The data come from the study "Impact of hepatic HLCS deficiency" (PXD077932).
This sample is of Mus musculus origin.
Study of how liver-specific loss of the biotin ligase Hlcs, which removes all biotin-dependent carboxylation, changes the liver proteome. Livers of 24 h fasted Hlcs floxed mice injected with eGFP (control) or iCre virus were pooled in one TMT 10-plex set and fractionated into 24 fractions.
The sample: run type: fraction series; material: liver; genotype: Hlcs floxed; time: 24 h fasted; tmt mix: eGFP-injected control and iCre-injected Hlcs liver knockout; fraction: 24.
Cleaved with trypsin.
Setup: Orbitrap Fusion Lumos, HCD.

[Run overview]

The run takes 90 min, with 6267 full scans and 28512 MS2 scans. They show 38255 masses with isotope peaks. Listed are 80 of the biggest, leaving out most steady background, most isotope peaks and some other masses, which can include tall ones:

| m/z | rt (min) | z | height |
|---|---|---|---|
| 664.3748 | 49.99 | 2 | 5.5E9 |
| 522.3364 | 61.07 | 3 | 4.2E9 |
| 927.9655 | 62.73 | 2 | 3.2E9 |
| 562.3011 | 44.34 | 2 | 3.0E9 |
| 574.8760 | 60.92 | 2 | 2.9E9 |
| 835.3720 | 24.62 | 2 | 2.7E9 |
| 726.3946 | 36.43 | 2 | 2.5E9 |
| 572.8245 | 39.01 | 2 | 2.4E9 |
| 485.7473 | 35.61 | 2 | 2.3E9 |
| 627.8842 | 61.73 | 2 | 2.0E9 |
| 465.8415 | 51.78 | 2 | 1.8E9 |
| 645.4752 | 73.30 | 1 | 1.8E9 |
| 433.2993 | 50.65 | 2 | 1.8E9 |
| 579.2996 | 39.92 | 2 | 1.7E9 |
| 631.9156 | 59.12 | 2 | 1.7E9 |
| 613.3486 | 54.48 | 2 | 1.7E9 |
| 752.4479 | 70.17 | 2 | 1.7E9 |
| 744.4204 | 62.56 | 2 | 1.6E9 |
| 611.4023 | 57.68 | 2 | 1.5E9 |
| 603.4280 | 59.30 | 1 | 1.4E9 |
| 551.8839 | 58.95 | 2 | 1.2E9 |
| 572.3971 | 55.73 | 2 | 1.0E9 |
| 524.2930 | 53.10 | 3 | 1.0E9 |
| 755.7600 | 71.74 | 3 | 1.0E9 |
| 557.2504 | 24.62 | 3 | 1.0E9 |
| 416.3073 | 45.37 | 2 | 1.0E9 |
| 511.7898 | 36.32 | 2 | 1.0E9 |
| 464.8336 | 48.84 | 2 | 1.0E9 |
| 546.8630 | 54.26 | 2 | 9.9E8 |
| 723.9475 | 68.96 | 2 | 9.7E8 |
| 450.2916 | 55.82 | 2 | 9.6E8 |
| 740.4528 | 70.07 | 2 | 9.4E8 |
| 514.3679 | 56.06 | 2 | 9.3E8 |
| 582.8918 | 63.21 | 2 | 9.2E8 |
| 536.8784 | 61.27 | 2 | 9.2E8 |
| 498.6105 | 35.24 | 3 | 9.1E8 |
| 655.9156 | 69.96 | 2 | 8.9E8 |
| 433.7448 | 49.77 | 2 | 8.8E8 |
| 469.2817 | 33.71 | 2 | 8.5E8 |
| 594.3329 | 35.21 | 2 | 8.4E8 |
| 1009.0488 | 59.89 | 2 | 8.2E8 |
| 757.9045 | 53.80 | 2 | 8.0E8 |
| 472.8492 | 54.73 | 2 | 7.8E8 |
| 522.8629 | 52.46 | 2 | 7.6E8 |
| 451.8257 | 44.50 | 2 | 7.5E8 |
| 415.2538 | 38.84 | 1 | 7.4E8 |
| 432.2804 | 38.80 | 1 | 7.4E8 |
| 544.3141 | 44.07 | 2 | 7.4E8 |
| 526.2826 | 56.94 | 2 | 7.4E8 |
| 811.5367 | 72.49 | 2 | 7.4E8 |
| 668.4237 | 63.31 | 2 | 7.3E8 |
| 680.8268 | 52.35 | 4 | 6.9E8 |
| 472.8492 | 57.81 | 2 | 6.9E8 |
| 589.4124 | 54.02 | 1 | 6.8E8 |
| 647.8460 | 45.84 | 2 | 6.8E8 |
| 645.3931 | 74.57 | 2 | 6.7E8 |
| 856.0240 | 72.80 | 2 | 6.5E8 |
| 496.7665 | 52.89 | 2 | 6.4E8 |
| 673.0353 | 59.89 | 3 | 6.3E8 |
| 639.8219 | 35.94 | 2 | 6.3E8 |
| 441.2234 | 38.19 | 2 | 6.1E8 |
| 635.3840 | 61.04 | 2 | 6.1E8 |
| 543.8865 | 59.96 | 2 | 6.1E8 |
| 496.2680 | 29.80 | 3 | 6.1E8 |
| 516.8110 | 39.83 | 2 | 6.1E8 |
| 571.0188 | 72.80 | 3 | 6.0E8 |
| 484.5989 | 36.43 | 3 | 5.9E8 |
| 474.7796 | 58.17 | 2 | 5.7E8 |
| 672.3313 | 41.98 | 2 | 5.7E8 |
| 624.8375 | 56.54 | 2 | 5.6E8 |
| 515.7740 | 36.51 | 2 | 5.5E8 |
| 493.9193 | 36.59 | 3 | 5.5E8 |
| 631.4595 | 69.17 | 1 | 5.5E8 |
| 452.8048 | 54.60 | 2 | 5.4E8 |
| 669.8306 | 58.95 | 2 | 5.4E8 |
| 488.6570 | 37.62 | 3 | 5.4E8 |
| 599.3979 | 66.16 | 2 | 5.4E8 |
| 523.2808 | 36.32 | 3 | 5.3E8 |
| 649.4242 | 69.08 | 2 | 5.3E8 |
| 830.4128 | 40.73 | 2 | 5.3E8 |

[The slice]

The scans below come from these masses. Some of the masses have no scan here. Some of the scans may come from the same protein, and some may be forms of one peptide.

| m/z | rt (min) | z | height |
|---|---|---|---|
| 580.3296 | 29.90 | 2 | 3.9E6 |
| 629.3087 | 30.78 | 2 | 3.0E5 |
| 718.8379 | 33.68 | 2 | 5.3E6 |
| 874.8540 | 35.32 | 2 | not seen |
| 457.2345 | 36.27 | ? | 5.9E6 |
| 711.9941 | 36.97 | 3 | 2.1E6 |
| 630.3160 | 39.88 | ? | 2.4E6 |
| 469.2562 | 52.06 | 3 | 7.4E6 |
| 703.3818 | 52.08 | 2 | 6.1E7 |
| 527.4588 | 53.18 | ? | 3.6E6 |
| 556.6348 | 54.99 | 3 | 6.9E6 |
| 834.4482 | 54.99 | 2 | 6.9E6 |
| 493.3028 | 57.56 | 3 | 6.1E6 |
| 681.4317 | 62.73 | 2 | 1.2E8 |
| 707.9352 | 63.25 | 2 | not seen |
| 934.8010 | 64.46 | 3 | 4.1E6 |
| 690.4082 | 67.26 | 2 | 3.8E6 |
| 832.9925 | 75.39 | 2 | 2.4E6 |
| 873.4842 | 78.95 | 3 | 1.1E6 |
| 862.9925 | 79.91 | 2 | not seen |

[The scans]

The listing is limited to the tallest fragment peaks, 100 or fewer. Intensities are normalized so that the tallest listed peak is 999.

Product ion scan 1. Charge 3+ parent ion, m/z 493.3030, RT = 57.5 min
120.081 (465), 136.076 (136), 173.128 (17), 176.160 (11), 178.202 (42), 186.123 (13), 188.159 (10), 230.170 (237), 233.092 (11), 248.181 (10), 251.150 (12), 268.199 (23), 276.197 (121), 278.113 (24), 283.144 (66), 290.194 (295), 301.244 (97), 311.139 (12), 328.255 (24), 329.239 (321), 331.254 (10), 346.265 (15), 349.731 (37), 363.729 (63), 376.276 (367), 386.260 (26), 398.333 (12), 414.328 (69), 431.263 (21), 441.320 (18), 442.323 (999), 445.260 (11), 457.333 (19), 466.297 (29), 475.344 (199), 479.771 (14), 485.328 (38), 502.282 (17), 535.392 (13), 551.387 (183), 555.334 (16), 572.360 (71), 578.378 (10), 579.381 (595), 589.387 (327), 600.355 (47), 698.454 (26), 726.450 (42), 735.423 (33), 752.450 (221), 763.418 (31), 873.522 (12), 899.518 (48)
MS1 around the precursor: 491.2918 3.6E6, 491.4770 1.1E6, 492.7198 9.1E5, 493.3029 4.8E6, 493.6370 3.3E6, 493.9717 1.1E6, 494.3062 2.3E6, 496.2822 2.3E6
Best match: [TMT6plex]-VLHFYNVK[TMT6plex]
Estimated probability: 99%
Fragment ions: {"120.081": "F immonium", "136.076": "Y immonium", "230.170": "tag ion", "251.150": "internal-LH", "278.113": "internal-YN", "283.144": "internal-FY-CO", "290.194": "b3++", "301.244": "a1", "311.139": "internal-FY", "329.239": "b1", "363.729": "b4++", "376.276": "y1", "414.328": "a2", "442.323": "b2", "445.260": "b5++", "457.333": "y2-H2O", "475.344": "y2", "502.282": "b6++", "551.387": "a3", "572.360": "y3-NH3", "579.381": "b3", "589.387": "y3", "698.454": "a4", "726.450": "b4", "735.423": "y4-NH3", "752.450": "y4", "899.518": "y5"}

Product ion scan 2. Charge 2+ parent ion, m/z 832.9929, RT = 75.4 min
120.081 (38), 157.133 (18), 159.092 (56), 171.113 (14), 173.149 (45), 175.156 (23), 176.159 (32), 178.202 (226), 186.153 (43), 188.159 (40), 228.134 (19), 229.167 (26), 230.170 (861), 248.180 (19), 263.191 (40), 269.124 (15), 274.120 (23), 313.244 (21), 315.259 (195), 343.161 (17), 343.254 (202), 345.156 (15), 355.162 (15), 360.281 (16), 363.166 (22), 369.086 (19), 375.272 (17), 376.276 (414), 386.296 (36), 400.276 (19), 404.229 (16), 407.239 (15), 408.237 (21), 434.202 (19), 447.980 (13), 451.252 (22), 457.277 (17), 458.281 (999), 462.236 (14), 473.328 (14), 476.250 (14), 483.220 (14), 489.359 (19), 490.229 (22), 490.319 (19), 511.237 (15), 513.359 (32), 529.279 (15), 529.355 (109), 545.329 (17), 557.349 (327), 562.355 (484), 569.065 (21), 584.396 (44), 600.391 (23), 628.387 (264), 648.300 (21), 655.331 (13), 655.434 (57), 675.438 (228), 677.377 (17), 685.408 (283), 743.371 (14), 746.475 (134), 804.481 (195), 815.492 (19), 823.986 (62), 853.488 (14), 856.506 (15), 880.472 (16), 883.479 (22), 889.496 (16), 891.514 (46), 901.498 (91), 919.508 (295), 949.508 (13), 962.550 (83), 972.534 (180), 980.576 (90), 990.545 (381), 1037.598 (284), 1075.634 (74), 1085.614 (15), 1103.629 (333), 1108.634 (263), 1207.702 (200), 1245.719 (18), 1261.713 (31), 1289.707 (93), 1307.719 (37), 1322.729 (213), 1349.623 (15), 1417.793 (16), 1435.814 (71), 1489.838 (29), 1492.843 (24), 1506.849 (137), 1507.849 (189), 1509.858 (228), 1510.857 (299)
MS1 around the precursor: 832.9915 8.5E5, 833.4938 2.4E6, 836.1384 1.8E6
Best match: [TMT6plex]-IDVAGFSALWK[TMT6plex]
Estimated probability: 99%
Fragment ions: {"120.081": "F immonium", "159.092": "W immonium", "171.113": "internal-VA", "228.134": "internal-VAG", "230.170": "tag ion", "315.259": "a1", "343.161": "internal-DVAG", "343.254": "b1", "363.166": "internal-AGFS", "376.276": "y1", "458.281": "b2", "529.355": "a3", "545.329": "y2-NH3", "557.349": "b3", "562.355": "y2", "600.391": "a4", "628.387": "b4", "675.438": "y3", "685.408": "b5", "746.475": "y4", "815.492": "y5-H2O", "823.986": "precursor-H2O++", "891.514": "a7", "901.498": "b7-H2O", "919.508": "b7", "962.550": "a8", "972.534": "b8-H2O", "980.576": "y6", "990.545": "b8", "1037.598": "y7", "1075.634": "a9", "1085.614": "b9-H2O", "1103.629": "b9", "1108.634": "y8", "1207.702": "y9", "1261.713": "a10", "1289.707": "b10", "1322.729": "y10"}

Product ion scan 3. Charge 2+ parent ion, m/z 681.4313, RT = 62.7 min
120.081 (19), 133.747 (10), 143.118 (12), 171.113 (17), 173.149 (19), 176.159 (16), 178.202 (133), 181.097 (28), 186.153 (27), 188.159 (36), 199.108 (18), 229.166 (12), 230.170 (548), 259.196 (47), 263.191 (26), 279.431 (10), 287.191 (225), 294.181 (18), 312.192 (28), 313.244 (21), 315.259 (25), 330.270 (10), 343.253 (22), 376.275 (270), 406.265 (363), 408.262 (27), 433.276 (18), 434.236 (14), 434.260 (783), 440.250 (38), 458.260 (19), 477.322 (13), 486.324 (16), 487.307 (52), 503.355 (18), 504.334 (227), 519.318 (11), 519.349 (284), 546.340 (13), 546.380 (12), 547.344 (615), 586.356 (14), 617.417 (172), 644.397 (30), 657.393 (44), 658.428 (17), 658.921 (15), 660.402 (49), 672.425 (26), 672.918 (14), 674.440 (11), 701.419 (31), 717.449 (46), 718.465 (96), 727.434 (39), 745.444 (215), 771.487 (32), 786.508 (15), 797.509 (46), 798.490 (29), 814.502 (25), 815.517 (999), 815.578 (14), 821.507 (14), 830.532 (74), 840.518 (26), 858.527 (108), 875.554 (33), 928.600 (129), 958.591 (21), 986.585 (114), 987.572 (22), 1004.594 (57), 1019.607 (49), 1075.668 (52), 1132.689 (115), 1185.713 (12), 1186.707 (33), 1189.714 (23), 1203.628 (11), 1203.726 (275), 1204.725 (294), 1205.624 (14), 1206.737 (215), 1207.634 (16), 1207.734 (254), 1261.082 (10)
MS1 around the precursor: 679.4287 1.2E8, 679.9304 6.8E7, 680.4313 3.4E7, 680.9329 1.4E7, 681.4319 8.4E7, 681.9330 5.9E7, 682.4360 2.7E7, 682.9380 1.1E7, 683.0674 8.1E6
Best match: [TMT6plex]-GFLPTLQK[TMT6plex]
Estimated probability: 99%
Fragment ions: {"120.081": "F immonium", "171.113": "internal-PT-CO", "181.097": "internal-PT-H2O", "199.108": "internal-PT", "230.170": "tag ion", "259.196": "a1", "287.191": "b1", "294.181": "internal-LPT-H2O", "312.192": "internal-LPT", "376.275": "y1", "406.265": "a2", "408.262": "y5++", "434.260": "b2", "440.250": "internal-PTLQ", "486.324": "y2-H2O", "487.307": "y2-NH3", "504.334": "y2", "519.349": "a3", "547.344": "b3", "617.417": "y3", "644.397": "b4", "672.425": "precursor-H2O++", "672.918": "precursor-NH3++", "717.449": "a5", "718.465": "y4", "727.434": "b5-H2O", "745.444": "b5", "797.509": "y5-H2O", "798.490": "y5-NH3", "815.517": "y5", "830.532": "a6", "840.518": "b6-H2O", "858.527": "b6", "928.600": "y6", "958.591": "a7", "986.585": "b7", "1075.668": "y7"}

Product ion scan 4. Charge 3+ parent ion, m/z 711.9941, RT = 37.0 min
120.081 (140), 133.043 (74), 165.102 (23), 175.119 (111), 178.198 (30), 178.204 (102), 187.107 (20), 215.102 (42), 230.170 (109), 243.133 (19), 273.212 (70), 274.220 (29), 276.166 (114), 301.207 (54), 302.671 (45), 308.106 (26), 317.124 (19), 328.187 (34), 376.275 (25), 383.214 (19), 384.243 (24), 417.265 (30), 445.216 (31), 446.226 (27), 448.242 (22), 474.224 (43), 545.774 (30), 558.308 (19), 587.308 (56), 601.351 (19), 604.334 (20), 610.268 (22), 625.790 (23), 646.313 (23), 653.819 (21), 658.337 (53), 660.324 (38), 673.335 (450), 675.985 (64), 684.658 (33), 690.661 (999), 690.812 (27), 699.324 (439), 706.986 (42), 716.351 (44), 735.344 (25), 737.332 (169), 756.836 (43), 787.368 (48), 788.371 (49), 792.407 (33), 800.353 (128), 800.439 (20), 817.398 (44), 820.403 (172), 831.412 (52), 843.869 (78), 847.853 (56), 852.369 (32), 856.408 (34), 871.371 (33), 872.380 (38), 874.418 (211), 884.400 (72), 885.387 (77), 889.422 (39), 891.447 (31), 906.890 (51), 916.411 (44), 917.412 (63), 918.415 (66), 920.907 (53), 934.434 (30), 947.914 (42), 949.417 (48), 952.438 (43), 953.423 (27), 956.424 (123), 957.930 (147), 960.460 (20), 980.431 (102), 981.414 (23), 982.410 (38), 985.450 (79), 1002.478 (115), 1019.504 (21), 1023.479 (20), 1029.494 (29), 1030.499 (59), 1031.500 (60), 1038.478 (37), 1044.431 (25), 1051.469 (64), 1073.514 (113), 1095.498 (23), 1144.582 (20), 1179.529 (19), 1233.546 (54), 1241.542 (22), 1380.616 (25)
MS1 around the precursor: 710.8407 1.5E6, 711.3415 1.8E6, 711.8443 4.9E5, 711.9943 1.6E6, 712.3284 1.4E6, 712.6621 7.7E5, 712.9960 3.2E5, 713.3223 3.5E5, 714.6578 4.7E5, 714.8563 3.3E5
Best match: [TMT6plex]-AM[Oxidation]SSDFC[Carbamidomethyl]AQGTEIC[Carbamidomethyl]RR
Estimated probability: 99%
Fragment ions: {"120.081": "F immonium", "133.043": "C(cam) immonium", "175.119": "y1", "230.170": "tag ion", "273.212": "a1", "301.207": "b1", "302.671": "y4++", "384.243": "b2-CH4SO", "446.226": "y7++", "448.242": "b2", "474.224": "y3-NH3", "545.774": "y9++", "558.308": "b4-CH4SO", "587.308": "y4-NH3", "604.334": "y4", "625.790": "y10++", "673.335": "b5-CH4SO", "690.661": "precursor-CH4SO+++", "690.812": "y11-NH3++", "699.324": "y11++", "716.351": "y5-NH3", "737.332": "b5", "756.836": "y12++", "800.353": "y13++", "817.398": "y6-NH3", "820.403": "b6-CH4SO", "843.869": "y14++", "856.408": "a6", "874.418": "y7-NH3", "884.400": "b6", "891.447": "y7", "980.431": "b15++", "1002.478": "y8-NH3", "1019.504": "y8", "1044.431": "b7", "1051.469": "b8-CH4SO", "1073.514": "y9-NH3", "1179.529": "b9-CH4SO", "1233.546": "y10-NH3", "1380.616": "y11-NH3"}

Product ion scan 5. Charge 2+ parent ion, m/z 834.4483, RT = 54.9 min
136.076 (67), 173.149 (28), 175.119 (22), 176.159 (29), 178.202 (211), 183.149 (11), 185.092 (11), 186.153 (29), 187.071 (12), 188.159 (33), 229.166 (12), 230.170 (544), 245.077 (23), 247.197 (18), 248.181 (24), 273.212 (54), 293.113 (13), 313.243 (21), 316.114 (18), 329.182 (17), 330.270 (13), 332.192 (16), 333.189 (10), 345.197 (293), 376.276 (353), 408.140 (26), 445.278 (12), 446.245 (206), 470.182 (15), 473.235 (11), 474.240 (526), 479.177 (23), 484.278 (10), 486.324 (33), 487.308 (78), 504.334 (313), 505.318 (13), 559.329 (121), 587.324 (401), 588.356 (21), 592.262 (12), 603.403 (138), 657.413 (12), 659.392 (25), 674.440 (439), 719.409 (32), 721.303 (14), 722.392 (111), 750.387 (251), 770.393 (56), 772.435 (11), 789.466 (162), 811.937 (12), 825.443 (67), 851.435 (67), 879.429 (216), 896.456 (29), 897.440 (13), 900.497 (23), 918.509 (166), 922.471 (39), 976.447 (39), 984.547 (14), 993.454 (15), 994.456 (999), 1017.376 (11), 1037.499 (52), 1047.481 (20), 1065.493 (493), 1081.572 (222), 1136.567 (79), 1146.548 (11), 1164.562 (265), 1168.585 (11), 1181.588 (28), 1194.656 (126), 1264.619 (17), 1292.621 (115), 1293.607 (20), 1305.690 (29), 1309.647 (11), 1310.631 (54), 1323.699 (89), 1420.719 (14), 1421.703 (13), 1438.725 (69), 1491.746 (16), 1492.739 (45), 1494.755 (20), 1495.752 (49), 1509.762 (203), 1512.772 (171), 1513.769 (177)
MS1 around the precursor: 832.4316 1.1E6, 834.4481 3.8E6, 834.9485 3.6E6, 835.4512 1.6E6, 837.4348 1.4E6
Best match: [TMT6plex]-DELYEDAVQK[TMT6plex]
Estimated probability: 99%
Fragment ions: {"136.076": "Y immonium", "187.071": "internal-DA", "230.170": "tag ion", "245.077": "internal-ED", "293.113": "internal-YE", "316.114": "internal-EDA", "345.197": "b1", "376.276": "y1", "408.140": "internal-YED", "446.245": "a2", "474.240": "b2", "479.177": "internal-YEDA", "486.324": "y2-H2O", "487.308": "y2-NH3", "504.334": "y2", "559.329": "a3", "587.324": "b3", "603.403": "y3", "657.413": "y4-NH3", "674.440": "y4", "722.392": "a4", "750.387": "b4", "772.435": "y5-NH3", "789.466": "y5", "825.443": "precursor-H2O++", "851.435": "a5", "879.429": "b5", "900.497": "y6-H2O", "918.509": "y6", "976.447": "b6-H2O", "994.456": "b6", "1037.499": "a7", "1047.481": "b7-H2O", "1065.493": "b7", "1081.572": "y7", "1136.567": "a8", "1146.548": "b8-H2O", "1164.562": "b8", "1194.656": "y8", "1264.619": "a9", "1292.621": "b9", "1305.690": "y9-H2O", "1323.699": "y9"}

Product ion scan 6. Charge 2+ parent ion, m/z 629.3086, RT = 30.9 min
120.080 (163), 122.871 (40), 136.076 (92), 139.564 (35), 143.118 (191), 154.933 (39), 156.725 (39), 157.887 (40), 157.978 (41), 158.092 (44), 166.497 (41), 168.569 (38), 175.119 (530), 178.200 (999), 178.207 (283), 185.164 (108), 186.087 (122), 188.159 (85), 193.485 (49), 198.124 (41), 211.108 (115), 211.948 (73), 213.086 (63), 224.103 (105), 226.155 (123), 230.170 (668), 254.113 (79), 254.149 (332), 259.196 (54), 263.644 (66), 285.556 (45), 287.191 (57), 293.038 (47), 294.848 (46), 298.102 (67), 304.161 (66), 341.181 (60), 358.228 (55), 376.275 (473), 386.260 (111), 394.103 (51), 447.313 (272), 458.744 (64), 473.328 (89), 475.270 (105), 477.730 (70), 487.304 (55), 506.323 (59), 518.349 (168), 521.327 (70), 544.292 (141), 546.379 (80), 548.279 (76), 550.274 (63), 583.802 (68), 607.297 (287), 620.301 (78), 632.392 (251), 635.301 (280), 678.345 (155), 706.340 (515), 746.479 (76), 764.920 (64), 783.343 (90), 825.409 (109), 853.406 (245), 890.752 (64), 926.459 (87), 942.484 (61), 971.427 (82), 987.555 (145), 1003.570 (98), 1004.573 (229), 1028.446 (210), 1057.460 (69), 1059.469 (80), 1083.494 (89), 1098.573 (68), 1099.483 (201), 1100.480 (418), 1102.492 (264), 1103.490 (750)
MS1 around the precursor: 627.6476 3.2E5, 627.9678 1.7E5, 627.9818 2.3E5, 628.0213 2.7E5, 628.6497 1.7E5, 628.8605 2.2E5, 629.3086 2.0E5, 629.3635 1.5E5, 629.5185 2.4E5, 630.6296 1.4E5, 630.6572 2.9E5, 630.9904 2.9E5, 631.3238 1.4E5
Best match: [TMT6plex]-GSTC[Carbamidomethyl]AFTER
Estimated probability: 99%
Fragment ions: {"120.080": "F immonium", "158.092": "y1-NH3", "175.119": "y1", "230.170": "tag ion", "259.196": "a1", "287.191": "b1", "304.161": "y2", "475.270": "b3", "620.301": "precursor-H2O++", "635.301": "b4", "678.345": "a5", "706.340": "b5", "783.343": "y6", "825.409": "a6", "853.406": "b6", "971.427": "y8", "1083.494": "b8"}

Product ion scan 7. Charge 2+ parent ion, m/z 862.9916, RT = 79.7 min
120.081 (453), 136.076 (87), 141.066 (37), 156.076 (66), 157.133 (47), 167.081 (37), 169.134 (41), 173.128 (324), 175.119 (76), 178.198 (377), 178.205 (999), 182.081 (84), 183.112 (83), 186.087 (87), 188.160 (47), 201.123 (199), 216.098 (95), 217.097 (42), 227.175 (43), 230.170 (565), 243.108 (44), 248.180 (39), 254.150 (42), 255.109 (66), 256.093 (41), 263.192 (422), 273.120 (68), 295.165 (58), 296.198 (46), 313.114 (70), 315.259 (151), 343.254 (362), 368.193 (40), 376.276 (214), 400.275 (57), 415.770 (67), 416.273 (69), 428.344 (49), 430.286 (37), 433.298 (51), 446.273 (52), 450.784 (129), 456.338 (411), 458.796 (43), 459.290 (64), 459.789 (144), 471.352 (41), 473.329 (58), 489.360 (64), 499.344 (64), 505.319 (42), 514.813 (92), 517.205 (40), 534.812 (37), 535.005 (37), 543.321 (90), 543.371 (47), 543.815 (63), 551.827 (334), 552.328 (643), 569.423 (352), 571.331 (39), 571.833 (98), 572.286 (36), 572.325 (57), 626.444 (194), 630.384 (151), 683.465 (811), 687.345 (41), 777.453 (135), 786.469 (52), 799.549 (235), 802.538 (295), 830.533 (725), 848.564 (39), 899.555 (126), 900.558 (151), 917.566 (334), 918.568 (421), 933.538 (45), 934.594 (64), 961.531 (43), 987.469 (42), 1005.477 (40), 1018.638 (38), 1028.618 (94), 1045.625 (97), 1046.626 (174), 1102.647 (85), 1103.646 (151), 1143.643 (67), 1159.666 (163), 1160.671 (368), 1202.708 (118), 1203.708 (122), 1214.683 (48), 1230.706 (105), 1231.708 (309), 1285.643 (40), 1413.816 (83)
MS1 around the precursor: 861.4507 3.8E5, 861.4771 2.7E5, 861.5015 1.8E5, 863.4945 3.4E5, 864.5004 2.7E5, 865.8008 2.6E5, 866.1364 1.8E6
Best match: [TMT6plex]-IILGGFSQGGALSLY
Estimated probability: 99%
Fragment ions: {"120.081": "F immonium", "136.076": "Y immonium", "182.081": "y1", "186.087": "internal-GGA", "230.170": "tag ion", "243.108": "internal-QGG", "255.109": "internal-SQG-H2O", "273.120": "internal-SQG", "295.165": "y2", "315.259": "a1", "343.254": "b1", "428.344": "a2", "456.338": "b2", "569.423": "b3", "626.444": "b4", "683.465": "b5", "802.538": "a6", "830.533": "b6", "899.555": "b7-H2O", "917.566": "b7", "1045.625": "b8", "1102.647": "b9", "1159.666": "b10", "1202.708": "a11", "1203.708": "a11 13C", "1230.706": "b11"}

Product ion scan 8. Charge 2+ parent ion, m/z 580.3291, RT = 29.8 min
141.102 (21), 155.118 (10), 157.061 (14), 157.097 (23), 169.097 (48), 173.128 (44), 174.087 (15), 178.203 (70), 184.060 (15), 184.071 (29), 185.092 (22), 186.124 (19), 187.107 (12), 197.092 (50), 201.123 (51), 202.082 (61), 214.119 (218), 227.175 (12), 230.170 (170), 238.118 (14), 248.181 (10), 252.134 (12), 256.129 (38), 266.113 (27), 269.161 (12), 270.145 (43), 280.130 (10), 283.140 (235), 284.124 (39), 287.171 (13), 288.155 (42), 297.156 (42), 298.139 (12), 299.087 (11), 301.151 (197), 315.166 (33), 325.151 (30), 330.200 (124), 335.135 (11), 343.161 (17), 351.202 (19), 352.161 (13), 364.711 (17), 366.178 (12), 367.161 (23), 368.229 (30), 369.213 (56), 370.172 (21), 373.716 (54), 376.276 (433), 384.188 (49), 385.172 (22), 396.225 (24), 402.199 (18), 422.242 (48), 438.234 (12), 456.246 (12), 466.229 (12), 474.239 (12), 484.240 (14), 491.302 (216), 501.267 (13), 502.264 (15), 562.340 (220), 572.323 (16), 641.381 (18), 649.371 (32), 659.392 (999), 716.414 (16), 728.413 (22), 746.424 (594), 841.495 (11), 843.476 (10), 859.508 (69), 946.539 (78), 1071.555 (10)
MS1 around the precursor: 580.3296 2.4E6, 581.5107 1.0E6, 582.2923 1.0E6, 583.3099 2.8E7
Best match: VNSLSPADK[TMT6plex]
Estimated probability: 99%
Fragment ions: {"141.102": "internal-PA-CO", "157.097": "internal-SP-CO", "169.097": "internal-PA", "173.128": "internal-SL-CO", "174.087": "internal-NS-CO", "184.071": "internal-NS-H2O", "185.092": "internal-SP", "186.124": "a2", "197.092": "b2-NH3", "201.123": "internal-SL", "202.082": "internal-NS", "214.119": "b2", "230.170": "tag ion", "238.118": "internal-SPA-H2O", "256.129": "internal-SPA", "270.145": "internal-SLS-H2O", "283.140": "b3-H2O", "284.124": "b3-NH3", "288.155": "internal-SLS", "297.156": "internal-NSL-H2O", "301.151": "b3", "315.166": "internal-NSL", "330.200": "y4++", "364.711": "y5-H2O++", "369.213": "internal-LSPA", "373.716": "y5++", "376.276": "y1", "396.225": "b4-H2O", "402.199": "internal-NSLS", "484.240": "b5-NH3", "491.302": "y2", "501.267": "b5", "562.340": "y3", "641.381": "y4-H2O", "659.392": "y4", "728.413": "y5-H2O", "746.424": "y5", "841.495": "y6-H2O", "859.508": "y6", "946.539": "y7"}

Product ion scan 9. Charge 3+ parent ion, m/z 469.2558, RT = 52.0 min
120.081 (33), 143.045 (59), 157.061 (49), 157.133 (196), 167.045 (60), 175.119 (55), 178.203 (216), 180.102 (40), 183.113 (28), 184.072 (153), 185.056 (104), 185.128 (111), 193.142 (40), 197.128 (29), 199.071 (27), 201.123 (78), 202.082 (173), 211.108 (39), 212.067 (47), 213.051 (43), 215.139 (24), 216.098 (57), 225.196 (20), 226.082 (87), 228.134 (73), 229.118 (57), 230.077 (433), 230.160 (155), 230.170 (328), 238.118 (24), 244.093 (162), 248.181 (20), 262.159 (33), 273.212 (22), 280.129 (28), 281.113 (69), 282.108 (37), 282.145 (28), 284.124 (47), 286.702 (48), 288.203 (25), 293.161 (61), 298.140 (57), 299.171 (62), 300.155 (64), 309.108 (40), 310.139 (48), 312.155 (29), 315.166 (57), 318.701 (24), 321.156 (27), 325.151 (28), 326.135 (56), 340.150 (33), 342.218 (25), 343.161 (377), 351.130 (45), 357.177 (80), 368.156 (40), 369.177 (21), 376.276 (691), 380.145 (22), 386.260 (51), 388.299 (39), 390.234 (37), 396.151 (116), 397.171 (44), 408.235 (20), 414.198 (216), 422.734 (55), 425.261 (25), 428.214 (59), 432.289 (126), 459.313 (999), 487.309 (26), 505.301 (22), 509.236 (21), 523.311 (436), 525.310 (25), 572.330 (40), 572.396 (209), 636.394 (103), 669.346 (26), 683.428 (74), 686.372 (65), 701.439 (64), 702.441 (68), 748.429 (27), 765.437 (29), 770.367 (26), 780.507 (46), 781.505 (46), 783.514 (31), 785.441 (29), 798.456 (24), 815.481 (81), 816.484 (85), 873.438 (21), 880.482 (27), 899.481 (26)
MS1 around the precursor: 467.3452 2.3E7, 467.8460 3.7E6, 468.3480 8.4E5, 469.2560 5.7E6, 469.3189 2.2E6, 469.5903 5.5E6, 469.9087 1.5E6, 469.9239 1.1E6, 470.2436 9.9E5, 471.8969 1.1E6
Best match: NDIAINELM[Oxidation]K[TMT6plex]
Estimated probability: 99%
Fragment ions: {"202.082": "a2", "212.067": "b2-H2O", "213.051": "b2-NH3", "230.077": "b2", "230.160": "y2-CH4SO++", "230.170": "tag ion", "262.159": "y2++", "286.702": "y3-CH4SO++", "299.171": "internal-AIN", "300.155": "internal-DIA", "315.166": "a3", "318.701": "y3++", "325.151": "b3-H2O", "326.135": "b3-NH3", "343.161": "b3", "357.177": "internal-INE", "376.276": "y1", "397.171": "b4-NH3", "414.198": "b4", "428.214": "internal-AINE", "459.313": "y2-CH4SO", "505.301": "y2-H2O", "523.311": "y2", "572.396": "y3-CH4SO", "636.394": "y3", "701.439": "y4-CH4SO", "765.437": "y4", "770.367": "b7", "815.481": "y5-CH4SO", "816.484": "y5-CH4SO 13C"}

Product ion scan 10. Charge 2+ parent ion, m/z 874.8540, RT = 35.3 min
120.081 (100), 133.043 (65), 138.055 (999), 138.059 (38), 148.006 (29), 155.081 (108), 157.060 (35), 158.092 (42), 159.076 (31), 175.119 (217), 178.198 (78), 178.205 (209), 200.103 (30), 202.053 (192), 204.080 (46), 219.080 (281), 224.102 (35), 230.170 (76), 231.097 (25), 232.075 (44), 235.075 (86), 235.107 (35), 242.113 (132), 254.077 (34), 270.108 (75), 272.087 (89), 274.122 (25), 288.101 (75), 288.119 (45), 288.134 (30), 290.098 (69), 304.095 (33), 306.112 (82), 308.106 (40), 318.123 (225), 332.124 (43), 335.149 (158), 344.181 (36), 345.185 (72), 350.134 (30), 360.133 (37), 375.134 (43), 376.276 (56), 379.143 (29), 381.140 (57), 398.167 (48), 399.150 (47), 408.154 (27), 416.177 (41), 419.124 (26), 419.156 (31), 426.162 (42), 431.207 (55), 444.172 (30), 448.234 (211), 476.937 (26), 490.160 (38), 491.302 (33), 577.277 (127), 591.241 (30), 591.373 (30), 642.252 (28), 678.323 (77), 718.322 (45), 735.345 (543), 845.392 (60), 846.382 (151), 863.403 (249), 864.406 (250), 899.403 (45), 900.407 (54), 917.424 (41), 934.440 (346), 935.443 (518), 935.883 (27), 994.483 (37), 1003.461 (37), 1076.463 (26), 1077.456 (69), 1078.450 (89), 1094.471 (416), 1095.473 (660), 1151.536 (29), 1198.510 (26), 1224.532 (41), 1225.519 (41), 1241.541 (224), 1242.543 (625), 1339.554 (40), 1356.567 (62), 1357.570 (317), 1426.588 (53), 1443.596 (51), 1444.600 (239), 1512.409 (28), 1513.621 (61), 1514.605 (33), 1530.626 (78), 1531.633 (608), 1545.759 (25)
Best match: AM[Oxidation]SSDFC[Carbamidomethyl]AQGTEIC[Carbamidomethyl]R
Estimated probability: 99%
Fragment ions: {"120.081": "F immonium", "133.043": "C(cam) immonium", "155.081": "b2-CH4SO", "158.092": "y1-NH3", "175.119": "y1", "219.080": "b2", "242.113": "b3-CH4SO", "270.108": "internal-GTE-H2O", "272.087": "internal-SSD-H2O", "288.101": "b3-H2O", "288.119": "internal-GTE", "290.098": "internal-SSD", "306.112": "b3", "318.123": "y2-NH3", "332.124": "internal-SDF-H2O", "335.149": "y2", "344.181": "internal-TEI", "350.134": "internal-SDF", "360.133": "internal-C[Carbamidomethyl]AQ", "375.134": "b4-H2O", "379.143": "internal-FC[Carbamidomethyl]A", "416.177": "internal-QGTE", "431.207": "y3-NH3", "444.172": "b5-CH4SO", "448.234": "y3", "490.160": "b5-H2O", "577.277": "y4", "591.241": "b6-CH4SO", "678.323": "y5", "718.322": "y6-NH3", "735.345": "y6", "845.392": "y7-H2O", "846.382": "y7-NH3", "863.403": "y7", "864.406": "y7 13C", "934.440": "y8", "1076.463": "y9-H2O", "1094.471": "y9", "1241.541": "y10", "1356.567": "y11", "1443.596": "y12", "1530.626": "y13"}

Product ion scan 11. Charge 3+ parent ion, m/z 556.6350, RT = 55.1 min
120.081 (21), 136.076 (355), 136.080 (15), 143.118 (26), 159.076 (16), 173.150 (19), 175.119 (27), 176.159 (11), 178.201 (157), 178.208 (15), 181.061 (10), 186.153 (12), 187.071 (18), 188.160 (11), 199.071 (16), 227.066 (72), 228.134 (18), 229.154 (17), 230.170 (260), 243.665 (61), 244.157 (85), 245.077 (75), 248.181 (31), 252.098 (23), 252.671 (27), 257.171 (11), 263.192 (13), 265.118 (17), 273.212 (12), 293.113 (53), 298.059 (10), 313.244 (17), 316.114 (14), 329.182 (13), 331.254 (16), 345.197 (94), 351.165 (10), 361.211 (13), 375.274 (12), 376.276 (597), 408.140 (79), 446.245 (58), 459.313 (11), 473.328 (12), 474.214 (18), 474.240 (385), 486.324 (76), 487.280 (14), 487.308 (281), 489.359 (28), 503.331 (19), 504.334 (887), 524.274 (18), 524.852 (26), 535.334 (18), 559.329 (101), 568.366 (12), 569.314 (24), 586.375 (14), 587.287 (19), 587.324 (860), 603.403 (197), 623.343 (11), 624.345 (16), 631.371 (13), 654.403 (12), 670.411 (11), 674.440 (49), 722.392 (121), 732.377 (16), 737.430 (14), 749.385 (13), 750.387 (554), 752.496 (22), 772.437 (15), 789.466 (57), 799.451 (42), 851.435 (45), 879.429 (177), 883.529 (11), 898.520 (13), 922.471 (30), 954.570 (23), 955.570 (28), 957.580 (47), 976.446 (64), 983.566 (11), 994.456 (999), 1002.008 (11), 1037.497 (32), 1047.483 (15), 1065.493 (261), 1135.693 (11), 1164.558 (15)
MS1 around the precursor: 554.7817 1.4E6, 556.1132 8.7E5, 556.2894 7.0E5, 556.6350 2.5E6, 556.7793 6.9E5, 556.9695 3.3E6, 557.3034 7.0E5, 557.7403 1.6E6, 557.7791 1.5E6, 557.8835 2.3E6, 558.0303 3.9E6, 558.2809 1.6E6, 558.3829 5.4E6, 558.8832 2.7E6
The same neutral mass as scan 5, in a different charge state and at about the same time. Recurring here: scan 5's b6, b7, b8, y1, y2, y3, y4 and y5.
Best match: [TMT6plex]-DELYEDAVQK[TMT6plex]
Estimated probability: 99%
Fragment ions: {"136.076": "Y immonium", "159.076": "internal-DA-CO", "187.071": "internal-DA", "227.066": "internal-ED-H2O", "228.134": "internal-VQ", "230.170": "tag ion", "244.157": "y2-NH3++", "245.077": "internal-ED", "252.671": "y2++", "265.118": "internal-YE-CO", "293.113": "internal-YE", "316.114": "internal-EDA", "345.197": "b1", "376.276": "y1", "408.140": "internal-YED", "446.245": "a2", "474.240": "b2", "486.324": "y2-H2O", "487.308": "y2-NH3", "504.334": "y2", "559.329": "a3", "569.314": "b3-H2O", "586.375": "y3-NH3", "587.324": "b3", "603.403": "y3", "674.440": "y4", "722.392": "a4", "732.377": "b4-H2O", "750.387": "b4", "772.437": "y5-NH3", "789.466": "y5", "851.435": "a5", "879.429": "b5", "976.446": "b6-H2O", "994.456": "b6", "1037.497": "a7", "1047.483": "b7-H2O", "1065.493": "b7", "1164.558": "b8"}

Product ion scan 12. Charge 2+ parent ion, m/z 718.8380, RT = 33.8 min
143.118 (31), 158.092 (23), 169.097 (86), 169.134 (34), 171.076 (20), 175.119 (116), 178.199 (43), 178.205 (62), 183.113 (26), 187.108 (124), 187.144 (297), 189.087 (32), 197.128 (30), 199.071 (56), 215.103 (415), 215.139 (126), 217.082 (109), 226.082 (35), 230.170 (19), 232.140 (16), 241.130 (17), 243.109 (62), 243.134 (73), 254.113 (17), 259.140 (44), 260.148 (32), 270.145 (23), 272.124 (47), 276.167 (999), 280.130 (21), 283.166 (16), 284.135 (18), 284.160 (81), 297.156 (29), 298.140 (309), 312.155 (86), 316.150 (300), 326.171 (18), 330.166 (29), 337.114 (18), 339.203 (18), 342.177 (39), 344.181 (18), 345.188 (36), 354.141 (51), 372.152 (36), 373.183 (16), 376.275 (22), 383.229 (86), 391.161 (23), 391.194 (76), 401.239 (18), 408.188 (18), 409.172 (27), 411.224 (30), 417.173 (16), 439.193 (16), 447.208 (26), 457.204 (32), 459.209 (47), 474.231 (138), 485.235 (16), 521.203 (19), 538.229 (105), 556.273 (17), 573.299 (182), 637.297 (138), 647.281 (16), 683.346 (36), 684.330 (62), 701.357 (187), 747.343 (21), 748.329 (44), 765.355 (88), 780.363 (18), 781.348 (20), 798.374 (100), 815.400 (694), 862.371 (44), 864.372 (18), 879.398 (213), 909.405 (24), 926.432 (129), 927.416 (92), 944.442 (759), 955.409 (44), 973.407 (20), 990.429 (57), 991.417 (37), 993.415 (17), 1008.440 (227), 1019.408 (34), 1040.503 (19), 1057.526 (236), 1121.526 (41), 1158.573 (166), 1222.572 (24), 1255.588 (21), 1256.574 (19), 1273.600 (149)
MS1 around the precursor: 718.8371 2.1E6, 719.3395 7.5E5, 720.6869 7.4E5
Best match: VDTLENQVM[Oxidation]DTR
Estimated probability: 99%
Fragment ions: {"158.092": "y1-NH3", "175.119": "y1", "187.108": "a2", "215.103": "b2", "259.140": "y2-NH3", "276.167": "y2", "298.140": "b3-H2O", "312.155": "internal-DTL-H2O", "316.150": "b3", "326.171": "internal-TLE-H2O", "330.166": "internal-DTL", "342.177": "internal-NQV", "344.181": "internal-TLE", "354.141": "internal-ENQ-H2O", "372.152": "internal-ENQ", "373.183": "y3-H2O", "391.194": "y3", "411.224": "b4-H2O", "459.209": "internal-DTLE", "474.231": "y4-CH4SO", "485.235": "internal-LENQ", "521.203": "y4-NH3", "538.229": "y4", "573.299": "y5-CH4SO", "637.297": "y5", "701.357": "y6-CH4SO", "747.343": "y6-H2O", "748.329": "y6-NH3", "765.355": "y6", "815.400": "y7-CH4SO", "862.371": "y7-NH3", "879.398": "y7", "944.442": "y8-CH4SO", "990.429": "y8-H2O", "991.417": "y8-NH3", "1008.440": "y8", "1057.526": "y9-CH4SO", "1121.526": "y9", "1158.573": "y10-CH4SO", "1222.572": "y10", "1273.600": "y11-CH4SO"}

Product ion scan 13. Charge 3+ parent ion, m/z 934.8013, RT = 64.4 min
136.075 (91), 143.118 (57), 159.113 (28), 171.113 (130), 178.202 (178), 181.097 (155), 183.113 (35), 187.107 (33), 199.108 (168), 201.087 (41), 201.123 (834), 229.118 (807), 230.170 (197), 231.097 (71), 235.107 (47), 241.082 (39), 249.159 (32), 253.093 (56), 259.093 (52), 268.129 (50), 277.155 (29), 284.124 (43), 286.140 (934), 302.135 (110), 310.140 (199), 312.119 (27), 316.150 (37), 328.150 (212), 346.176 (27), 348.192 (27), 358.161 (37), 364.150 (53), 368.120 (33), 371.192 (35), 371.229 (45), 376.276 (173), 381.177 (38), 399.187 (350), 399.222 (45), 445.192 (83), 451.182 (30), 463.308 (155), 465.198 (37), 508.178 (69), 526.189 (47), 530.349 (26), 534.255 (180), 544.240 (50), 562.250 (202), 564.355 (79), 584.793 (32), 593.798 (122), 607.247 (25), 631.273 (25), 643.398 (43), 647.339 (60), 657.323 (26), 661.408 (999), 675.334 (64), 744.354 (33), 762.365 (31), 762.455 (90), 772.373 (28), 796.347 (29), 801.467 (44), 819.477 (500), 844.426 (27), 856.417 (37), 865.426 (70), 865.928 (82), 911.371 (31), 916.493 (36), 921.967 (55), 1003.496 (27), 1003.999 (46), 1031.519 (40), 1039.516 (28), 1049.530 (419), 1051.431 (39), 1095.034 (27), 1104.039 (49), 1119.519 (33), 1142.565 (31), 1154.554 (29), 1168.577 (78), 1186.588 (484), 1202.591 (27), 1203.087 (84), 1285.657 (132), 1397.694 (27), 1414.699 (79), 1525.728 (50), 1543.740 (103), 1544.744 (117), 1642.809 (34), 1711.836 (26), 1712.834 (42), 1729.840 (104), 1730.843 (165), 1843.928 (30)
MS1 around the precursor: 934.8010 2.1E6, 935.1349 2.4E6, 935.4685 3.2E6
Best match: DLGLPTEAYISVEEVHDDGTPTSK[TMT6plex]
Estimated probability: 99%
Fragment ions: {"136.075": "Y immonium", "143.118": "internal-LG-CO", "159.113": "internal-SV-CO", "171.113": "internal-LG", "181.097": "internal-PT-H2O", "187.107": "internal-SV", "199.108": "internal-PT", "201.087": "internal-EA", "201.123": "a2", "229.118": "b2", "230.170": "tag ion", "231.097": "internal-TE", "235.107": "internal-AY", "241.082": "internal-EE-H2O", "249.159": "internal-YI-CO", "253.093": "internal-HD", "259.093": "internal-EE", "268.129": "b3-H2O", "277.155": "internal-YI", "284.124": "internal-TEA-H2O", "286.140": "b3", "302.135": "internal-TEA", "310.140": "internal-PTE-H2O", "316.150": "internal-SVE", "328.150": "internal-PTE", "348.192": "internal-AYI", "358.161": "internal-VEE", "364.150": "internal-EAY", "368.120": "internal-HDD", "371.229": "a4", "376.276": "y1", "399.187": "internal-PTEA", "399.222": "b4", "445.192": "internal-SVEE", "463.308": "y2", "465.198": "internal-TEAY", "562.250": "internal-PTEAY", "564.355": "y3", "584.793": "y9-H2O++", "593.798": "y9++", "643.398": "y4-H2O", "661.408": "y4", "675.334": "internal-PTEAYI", "762.455": "y5", "772.373": "y12++", "801.467": "y6-H2O", "819.477": "y6", "856.417": "y14-H2O++", "865.426": "y14++", "865.928": "y14++ 13C", "916.493": "y7-H2O", "921.967": "y15++", "1003.496": "y16++", "1003.999": "y16++ 13C", "1031.519": "y8-H2O", "1049.530": "y8", "1095.034": "y18-NH3++", "1142.565": "b11-H2O", "1168.577": "y9-H2O", "1186.588": "y9", "1202.591": "y20++", "1285.657": "y10", "1414.699": "y11", "1525.728": "y12-H2O", "1543.740": "y12", "1544.744": "y12 13C", "1642.809": "y13", "1711.836": "y14-H2O", "1712.834": "y14-H2O 13C", "1729.840": "y14", "1730.843": "y14 13C"}

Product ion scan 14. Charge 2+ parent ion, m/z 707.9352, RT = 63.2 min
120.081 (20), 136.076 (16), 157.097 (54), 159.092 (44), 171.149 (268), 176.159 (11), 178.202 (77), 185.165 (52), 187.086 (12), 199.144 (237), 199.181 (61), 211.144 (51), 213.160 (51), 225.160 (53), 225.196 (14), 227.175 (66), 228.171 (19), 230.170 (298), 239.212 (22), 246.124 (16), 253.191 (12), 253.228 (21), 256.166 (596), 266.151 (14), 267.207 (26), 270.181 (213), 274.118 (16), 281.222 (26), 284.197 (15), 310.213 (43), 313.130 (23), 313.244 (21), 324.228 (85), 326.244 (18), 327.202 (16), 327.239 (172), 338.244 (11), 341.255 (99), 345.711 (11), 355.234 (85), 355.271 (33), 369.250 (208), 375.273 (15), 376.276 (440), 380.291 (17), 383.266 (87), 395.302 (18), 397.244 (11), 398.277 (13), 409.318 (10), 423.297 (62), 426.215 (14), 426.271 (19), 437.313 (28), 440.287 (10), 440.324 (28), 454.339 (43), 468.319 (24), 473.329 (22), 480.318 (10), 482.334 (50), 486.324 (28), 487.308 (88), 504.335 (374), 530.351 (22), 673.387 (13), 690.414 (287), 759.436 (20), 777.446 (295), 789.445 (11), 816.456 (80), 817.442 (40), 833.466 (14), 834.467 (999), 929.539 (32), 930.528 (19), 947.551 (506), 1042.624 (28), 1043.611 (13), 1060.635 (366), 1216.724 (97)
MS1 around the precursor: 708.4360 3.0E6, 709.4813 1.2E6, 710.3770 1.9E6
Best match: VVGVLLGSWQK[TMT6plex]
Estimated probability: 99%
Fragment ions: {"157.097": "internal-VG", "159.092": "W immonium", "171.149": "a2", "185.165": "internal-VL-CO", "199.144": "b2", "199.181": "internal-LL-CO", "213.160": "internal-VL", "227.175": "internal-LL", "228.171": "a3", "230.170": "tag ion", "246.124": "internal-SW-CO", "256.166": "b3", "270.181": "internal-GVL", "274.118": "internal-SW", "284.197": "internal-LLG", "326.244": "internal-VLL", "327.239": "a4", "355.234": "b4", "369.250": "internal-VGVL", "376.276": "y1", "383.266": "internal-GVLL", "440.324": "a5", "468.319": "b5", "486.324": "y2-H2O", "487.308": "y2-NH3", "504.335": "y2", "673.387": "y3-NH3", "690.414": "y3", "759.436": "y4-H2O", "777.446": "y4", "816.456": "y5-H2O", "817.442": "y5-NH3", "834.467": "y5", "929.539": "y6-H2O", "930.528": "y6-NH3", "947.551": "y6", "1042.624": "y7-H2O", "1043.611": "y7-NH3", "1060.635": "y7", "1216.724": "y9"}

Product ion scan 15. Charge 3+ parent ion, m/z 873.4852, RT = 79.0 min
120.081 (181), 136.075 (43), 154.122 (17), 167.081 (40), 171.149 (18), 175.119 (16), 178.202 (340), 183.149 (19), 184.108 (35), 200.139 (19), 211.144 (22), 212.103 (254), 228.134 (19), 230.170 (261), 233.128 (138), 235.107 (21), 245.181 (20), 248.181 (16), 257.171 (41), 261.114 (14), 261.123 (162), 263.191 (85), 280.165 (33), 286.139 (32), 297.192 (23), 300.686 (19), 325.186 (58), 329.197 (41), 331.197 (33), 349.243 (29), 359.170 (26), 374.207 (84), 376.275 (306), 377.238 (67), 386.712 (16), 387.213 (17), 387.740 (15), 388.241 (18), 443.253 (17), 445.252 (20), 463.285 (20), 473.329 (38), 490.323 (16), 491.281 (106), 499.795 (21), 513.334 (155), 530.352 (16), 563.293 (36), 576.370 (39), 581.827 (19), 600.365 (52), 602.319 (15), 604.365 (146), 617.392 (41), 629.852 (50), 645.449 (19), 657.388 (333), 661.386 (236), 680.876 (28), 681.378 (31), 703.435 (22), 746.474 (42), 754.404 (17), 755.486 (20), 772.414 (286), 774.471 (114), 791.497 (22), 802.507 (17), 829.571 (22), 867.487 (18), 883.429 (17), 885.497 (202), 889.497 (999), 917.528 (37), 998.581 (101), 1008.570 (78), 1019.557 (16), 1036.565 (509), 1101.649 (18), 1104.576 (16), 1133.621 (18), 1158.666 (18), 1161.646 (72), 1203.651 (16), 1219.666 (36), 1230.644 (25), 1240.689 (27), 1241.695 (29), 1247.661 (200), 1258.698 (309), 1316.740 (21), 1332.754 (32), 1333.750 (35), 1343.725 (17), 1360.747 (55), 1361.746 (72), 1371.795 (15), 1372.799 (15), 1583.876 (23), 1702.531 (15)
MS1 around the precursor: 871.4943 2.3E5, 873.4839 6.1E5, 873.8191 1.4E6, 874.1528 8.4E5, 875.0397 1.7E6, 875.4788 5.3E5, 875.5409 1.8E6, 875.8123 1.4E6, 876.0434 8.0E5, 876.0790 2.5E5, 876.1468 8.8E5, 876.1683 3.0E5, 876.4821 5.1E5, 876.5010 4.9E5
Best match: [TMT6plex]-FNLGLDFPNLPYLIDGSHK[TMT6plex]
Estimated probability: 99%
Fragment ions: {"120.081": "F immonium", "136.075": "Y immonium", "183.149": "internal-LP-CO", "184.108": "internal-PN-CO", "200.139": "internal-NL-CO", "211.144": "internal-LP", "212.103": "internal-PN", "228.134": "internal-NL", "230.170": "tag ion", "233.128": "internal-PY-CO", "257.171": "y2++", "261.123": "internal-PY", "286.139": "internal-GLD", "300.686": "y3++", "325.186": "internal-PNL", "329.197": "y4++", "349.243": "a1", "359.170": "internal-FPN", "374.207": "internal-LPY", "376.275": "y1", "377.238": "b1", "386.712": "y5++", "443.253": "y6++", "463.285": "a2", "491.281": "b2", "499.795": "y7++", "513.334": "y2", "576.370": "a3", "600.365": "y3", "602.319": "internal-PYLID", "604.365": "b3", "629.852": "y9++", "657.388": "y4", "661.386": "b4", "746.474": "a5", "754.404": "y5-H2O", "772.414": "y5", "774.471": "b5", "867.487": "precursor-H2O+++", "885.497": "y6", "889.497": "b6", "998.581": "y7", "1008.570": "a7", "1036.565": "b7", "1133.621": "b8", "1161.646": "y8", "1219.666": "a9", "1230.644": "b9-NH3", "1240.689": "y9-H2O", "1241.695": "y9-H2O 13C", "1247.661": "b9", "1258.698": "y9", "1332.754": "a10", "1333.750": "a10 13C", "1343.725": "b10-NH3", "1360.747": "b10", "1361.746": "b10 13C"}

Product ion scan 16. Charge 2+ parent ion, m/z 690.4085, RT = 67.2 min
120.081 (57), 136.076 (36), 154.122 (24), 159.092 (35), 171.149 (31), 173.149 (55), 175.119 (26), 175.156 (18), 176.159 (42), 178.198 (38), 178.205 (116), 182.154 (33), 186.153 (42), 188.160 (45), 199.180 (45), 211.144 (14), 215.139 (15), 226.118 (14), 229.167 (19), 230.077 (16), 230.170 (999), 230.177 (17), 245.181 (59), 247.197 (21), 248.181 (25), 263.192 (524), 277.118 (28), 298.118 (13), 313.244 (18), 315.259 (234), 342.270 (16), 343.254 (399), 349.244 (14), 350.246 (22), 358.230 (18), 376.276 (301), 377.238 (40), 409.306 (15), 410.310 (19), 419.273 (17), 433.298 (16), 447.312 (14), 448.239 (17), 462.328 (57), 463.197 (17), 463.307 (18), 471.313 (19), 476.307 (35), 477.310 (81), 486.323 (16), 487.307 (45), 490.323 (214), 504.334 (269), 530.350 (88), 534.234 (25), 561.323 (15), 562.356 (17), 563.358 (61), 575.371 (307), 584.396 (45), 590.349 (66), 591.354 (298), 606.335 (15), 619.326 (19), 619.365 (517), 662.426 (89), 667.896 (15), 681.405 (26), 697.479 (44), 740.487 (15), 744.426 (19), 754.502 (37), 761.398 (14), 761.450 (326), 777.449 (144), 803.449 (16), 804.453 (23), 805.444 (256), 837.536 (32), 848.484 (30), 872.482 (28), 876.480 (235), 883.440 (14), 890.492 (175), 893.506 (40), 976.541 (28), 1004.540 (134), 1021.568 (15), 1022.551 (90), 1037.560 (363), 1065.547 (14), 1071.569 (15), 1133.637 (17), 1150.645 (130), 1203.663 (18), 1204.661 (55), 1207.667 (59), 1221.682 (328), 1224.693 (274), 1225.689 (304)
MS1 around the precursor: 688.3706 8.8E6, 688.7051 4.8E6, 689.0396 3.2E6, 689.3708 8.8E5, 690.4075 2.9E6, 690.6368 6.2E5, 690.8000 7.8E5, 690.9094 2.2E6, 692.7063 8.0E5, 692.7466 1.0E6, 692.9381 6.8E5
Best match: [TMT6plex]-LFEWAQK[TMT6plex]
Estimated probability: 99%
Fragment ions: {"120.081": "F immonium", "159.092": "W immonium", "230.170": "tag ion", "277.118": "internal-FE", "315.259": "a1", "343.254": "b1", "376.276": "y1", "462.328": "a2", "463.197": "internal-FEW", "486.323": "y2-H2O", "487.307": "y2-NH3", "490.323": "b2", "504.334": "y2", "534.234": "internal-FEWA", "575.371": "y3", "619.365": "b3", "681.405": "precursor-H2O++", "744.426": "y4-NH3", "761.450": "y4", "777.449": "a4", "805.444": "b4", "848.484": "a5", "872.482": "y5-H2O", "876.480": "b5", "890.492": "y5", "976.541": "a6", "1004.540": "b6", "1037.560": "y6"}

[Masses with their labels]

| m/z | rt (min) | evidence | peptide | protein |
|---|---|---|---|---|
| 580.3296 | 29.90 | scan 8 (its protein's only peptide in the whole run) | VNSLSPADK[TMT6plex] | Pitrm1 (rests on one peptide) |
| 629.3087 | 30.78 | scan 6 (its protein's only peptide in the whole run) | [TMT6plex]-GSTC[Carbamidomethyl]AFTER | Fpgs (rests on one peptide) |
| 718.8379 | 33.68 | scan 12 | VDTLENQVM[Oxidation]DTR | Gstm3 |
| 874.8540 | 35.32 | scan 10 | AM[Oxidation]SSDFC[Carbamidomethyl]AQGTEIC[Carbamidomethyl]R | Acox2 |
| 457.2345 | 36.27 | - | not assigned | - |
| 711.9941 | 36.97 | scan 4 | [TMT6plex]-AM[Oxidation]SSDFC[Carbamidomethyl]AQGTEIC[Carbamidomethyl]RR | Acox2 |
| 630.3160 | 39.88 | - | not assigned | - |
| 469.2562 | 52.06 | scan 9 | NDIAINELM[Oxidation]K[TMT6plex] | Psmd7 |
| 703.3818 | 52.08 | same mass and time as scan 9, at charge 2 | NDIAINELM[Oxidation]K[TMT6plex] | Psmd7 |
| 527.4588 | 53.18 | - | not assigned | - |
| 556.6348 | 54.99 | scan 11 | [TMT6plex]-DELYEDAVQK[TMT6plex] | Acox2 |
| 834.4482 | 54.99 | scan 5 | [TMT6plex]-DELYEDAVQK[TMT6plex] | Acox2 |
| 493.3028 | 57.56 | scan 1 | [TMT6plex]-VLHFYNVK[TMT6plex] | Sec24c |
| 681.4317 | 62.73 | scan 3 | [TMT6plex]-GFLPTLQK[TMT6plex] | Acox2 |
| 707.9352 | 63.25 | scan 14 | VVGVLLGSWQK[TMT6plex] | Psmd7 |
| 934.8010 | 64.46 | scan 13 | DLGLPTEAYISVEEVHDDGTPTSK[TMT6plex] | Psmd7 |
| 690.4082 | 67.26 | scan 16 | [TMT6plex]-LFEWAQK[TMT6plex] | Acox2 |
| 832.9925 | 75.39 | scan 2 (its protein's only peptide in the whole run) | [TMT6plex]-IDVAGFSALWK[TMT6plex] | Pef1 (rests on one peptide) |
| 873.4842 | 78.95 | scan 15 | [TMT6plex]-FNLGLDFPNLPYLIDGSHK[TMT6plex] | Gstm3 |
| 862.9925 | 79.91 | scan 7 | [TMT6plex]-IILGGFSQGGALSLY | Lypla1 |

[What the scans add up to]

- Scans 3, 4, 5, 10, 11 and 16: 5 peptides of Peroxisomal acyl-coenzyme A oxidase 2 (Acox2, Q9QXD1). These scans cover residues 74-83, 304-311, 395-410 and 649-655 of its 681 residues.
- Scans 9, 13 and 14: 3 peptides of 26S proteasome non-ATPase regulatory subunit 7 (Psmd7, P26516). These scans cover residues 35-45, 104-113 and 130-153 of its 321 residues.
- Scans 12 and 15: 2 peptides of Glutathione S-transferase Mu 3 (Gstm3, P19639). These scans cover residues 51-69 and 97-108 of its 218 residues.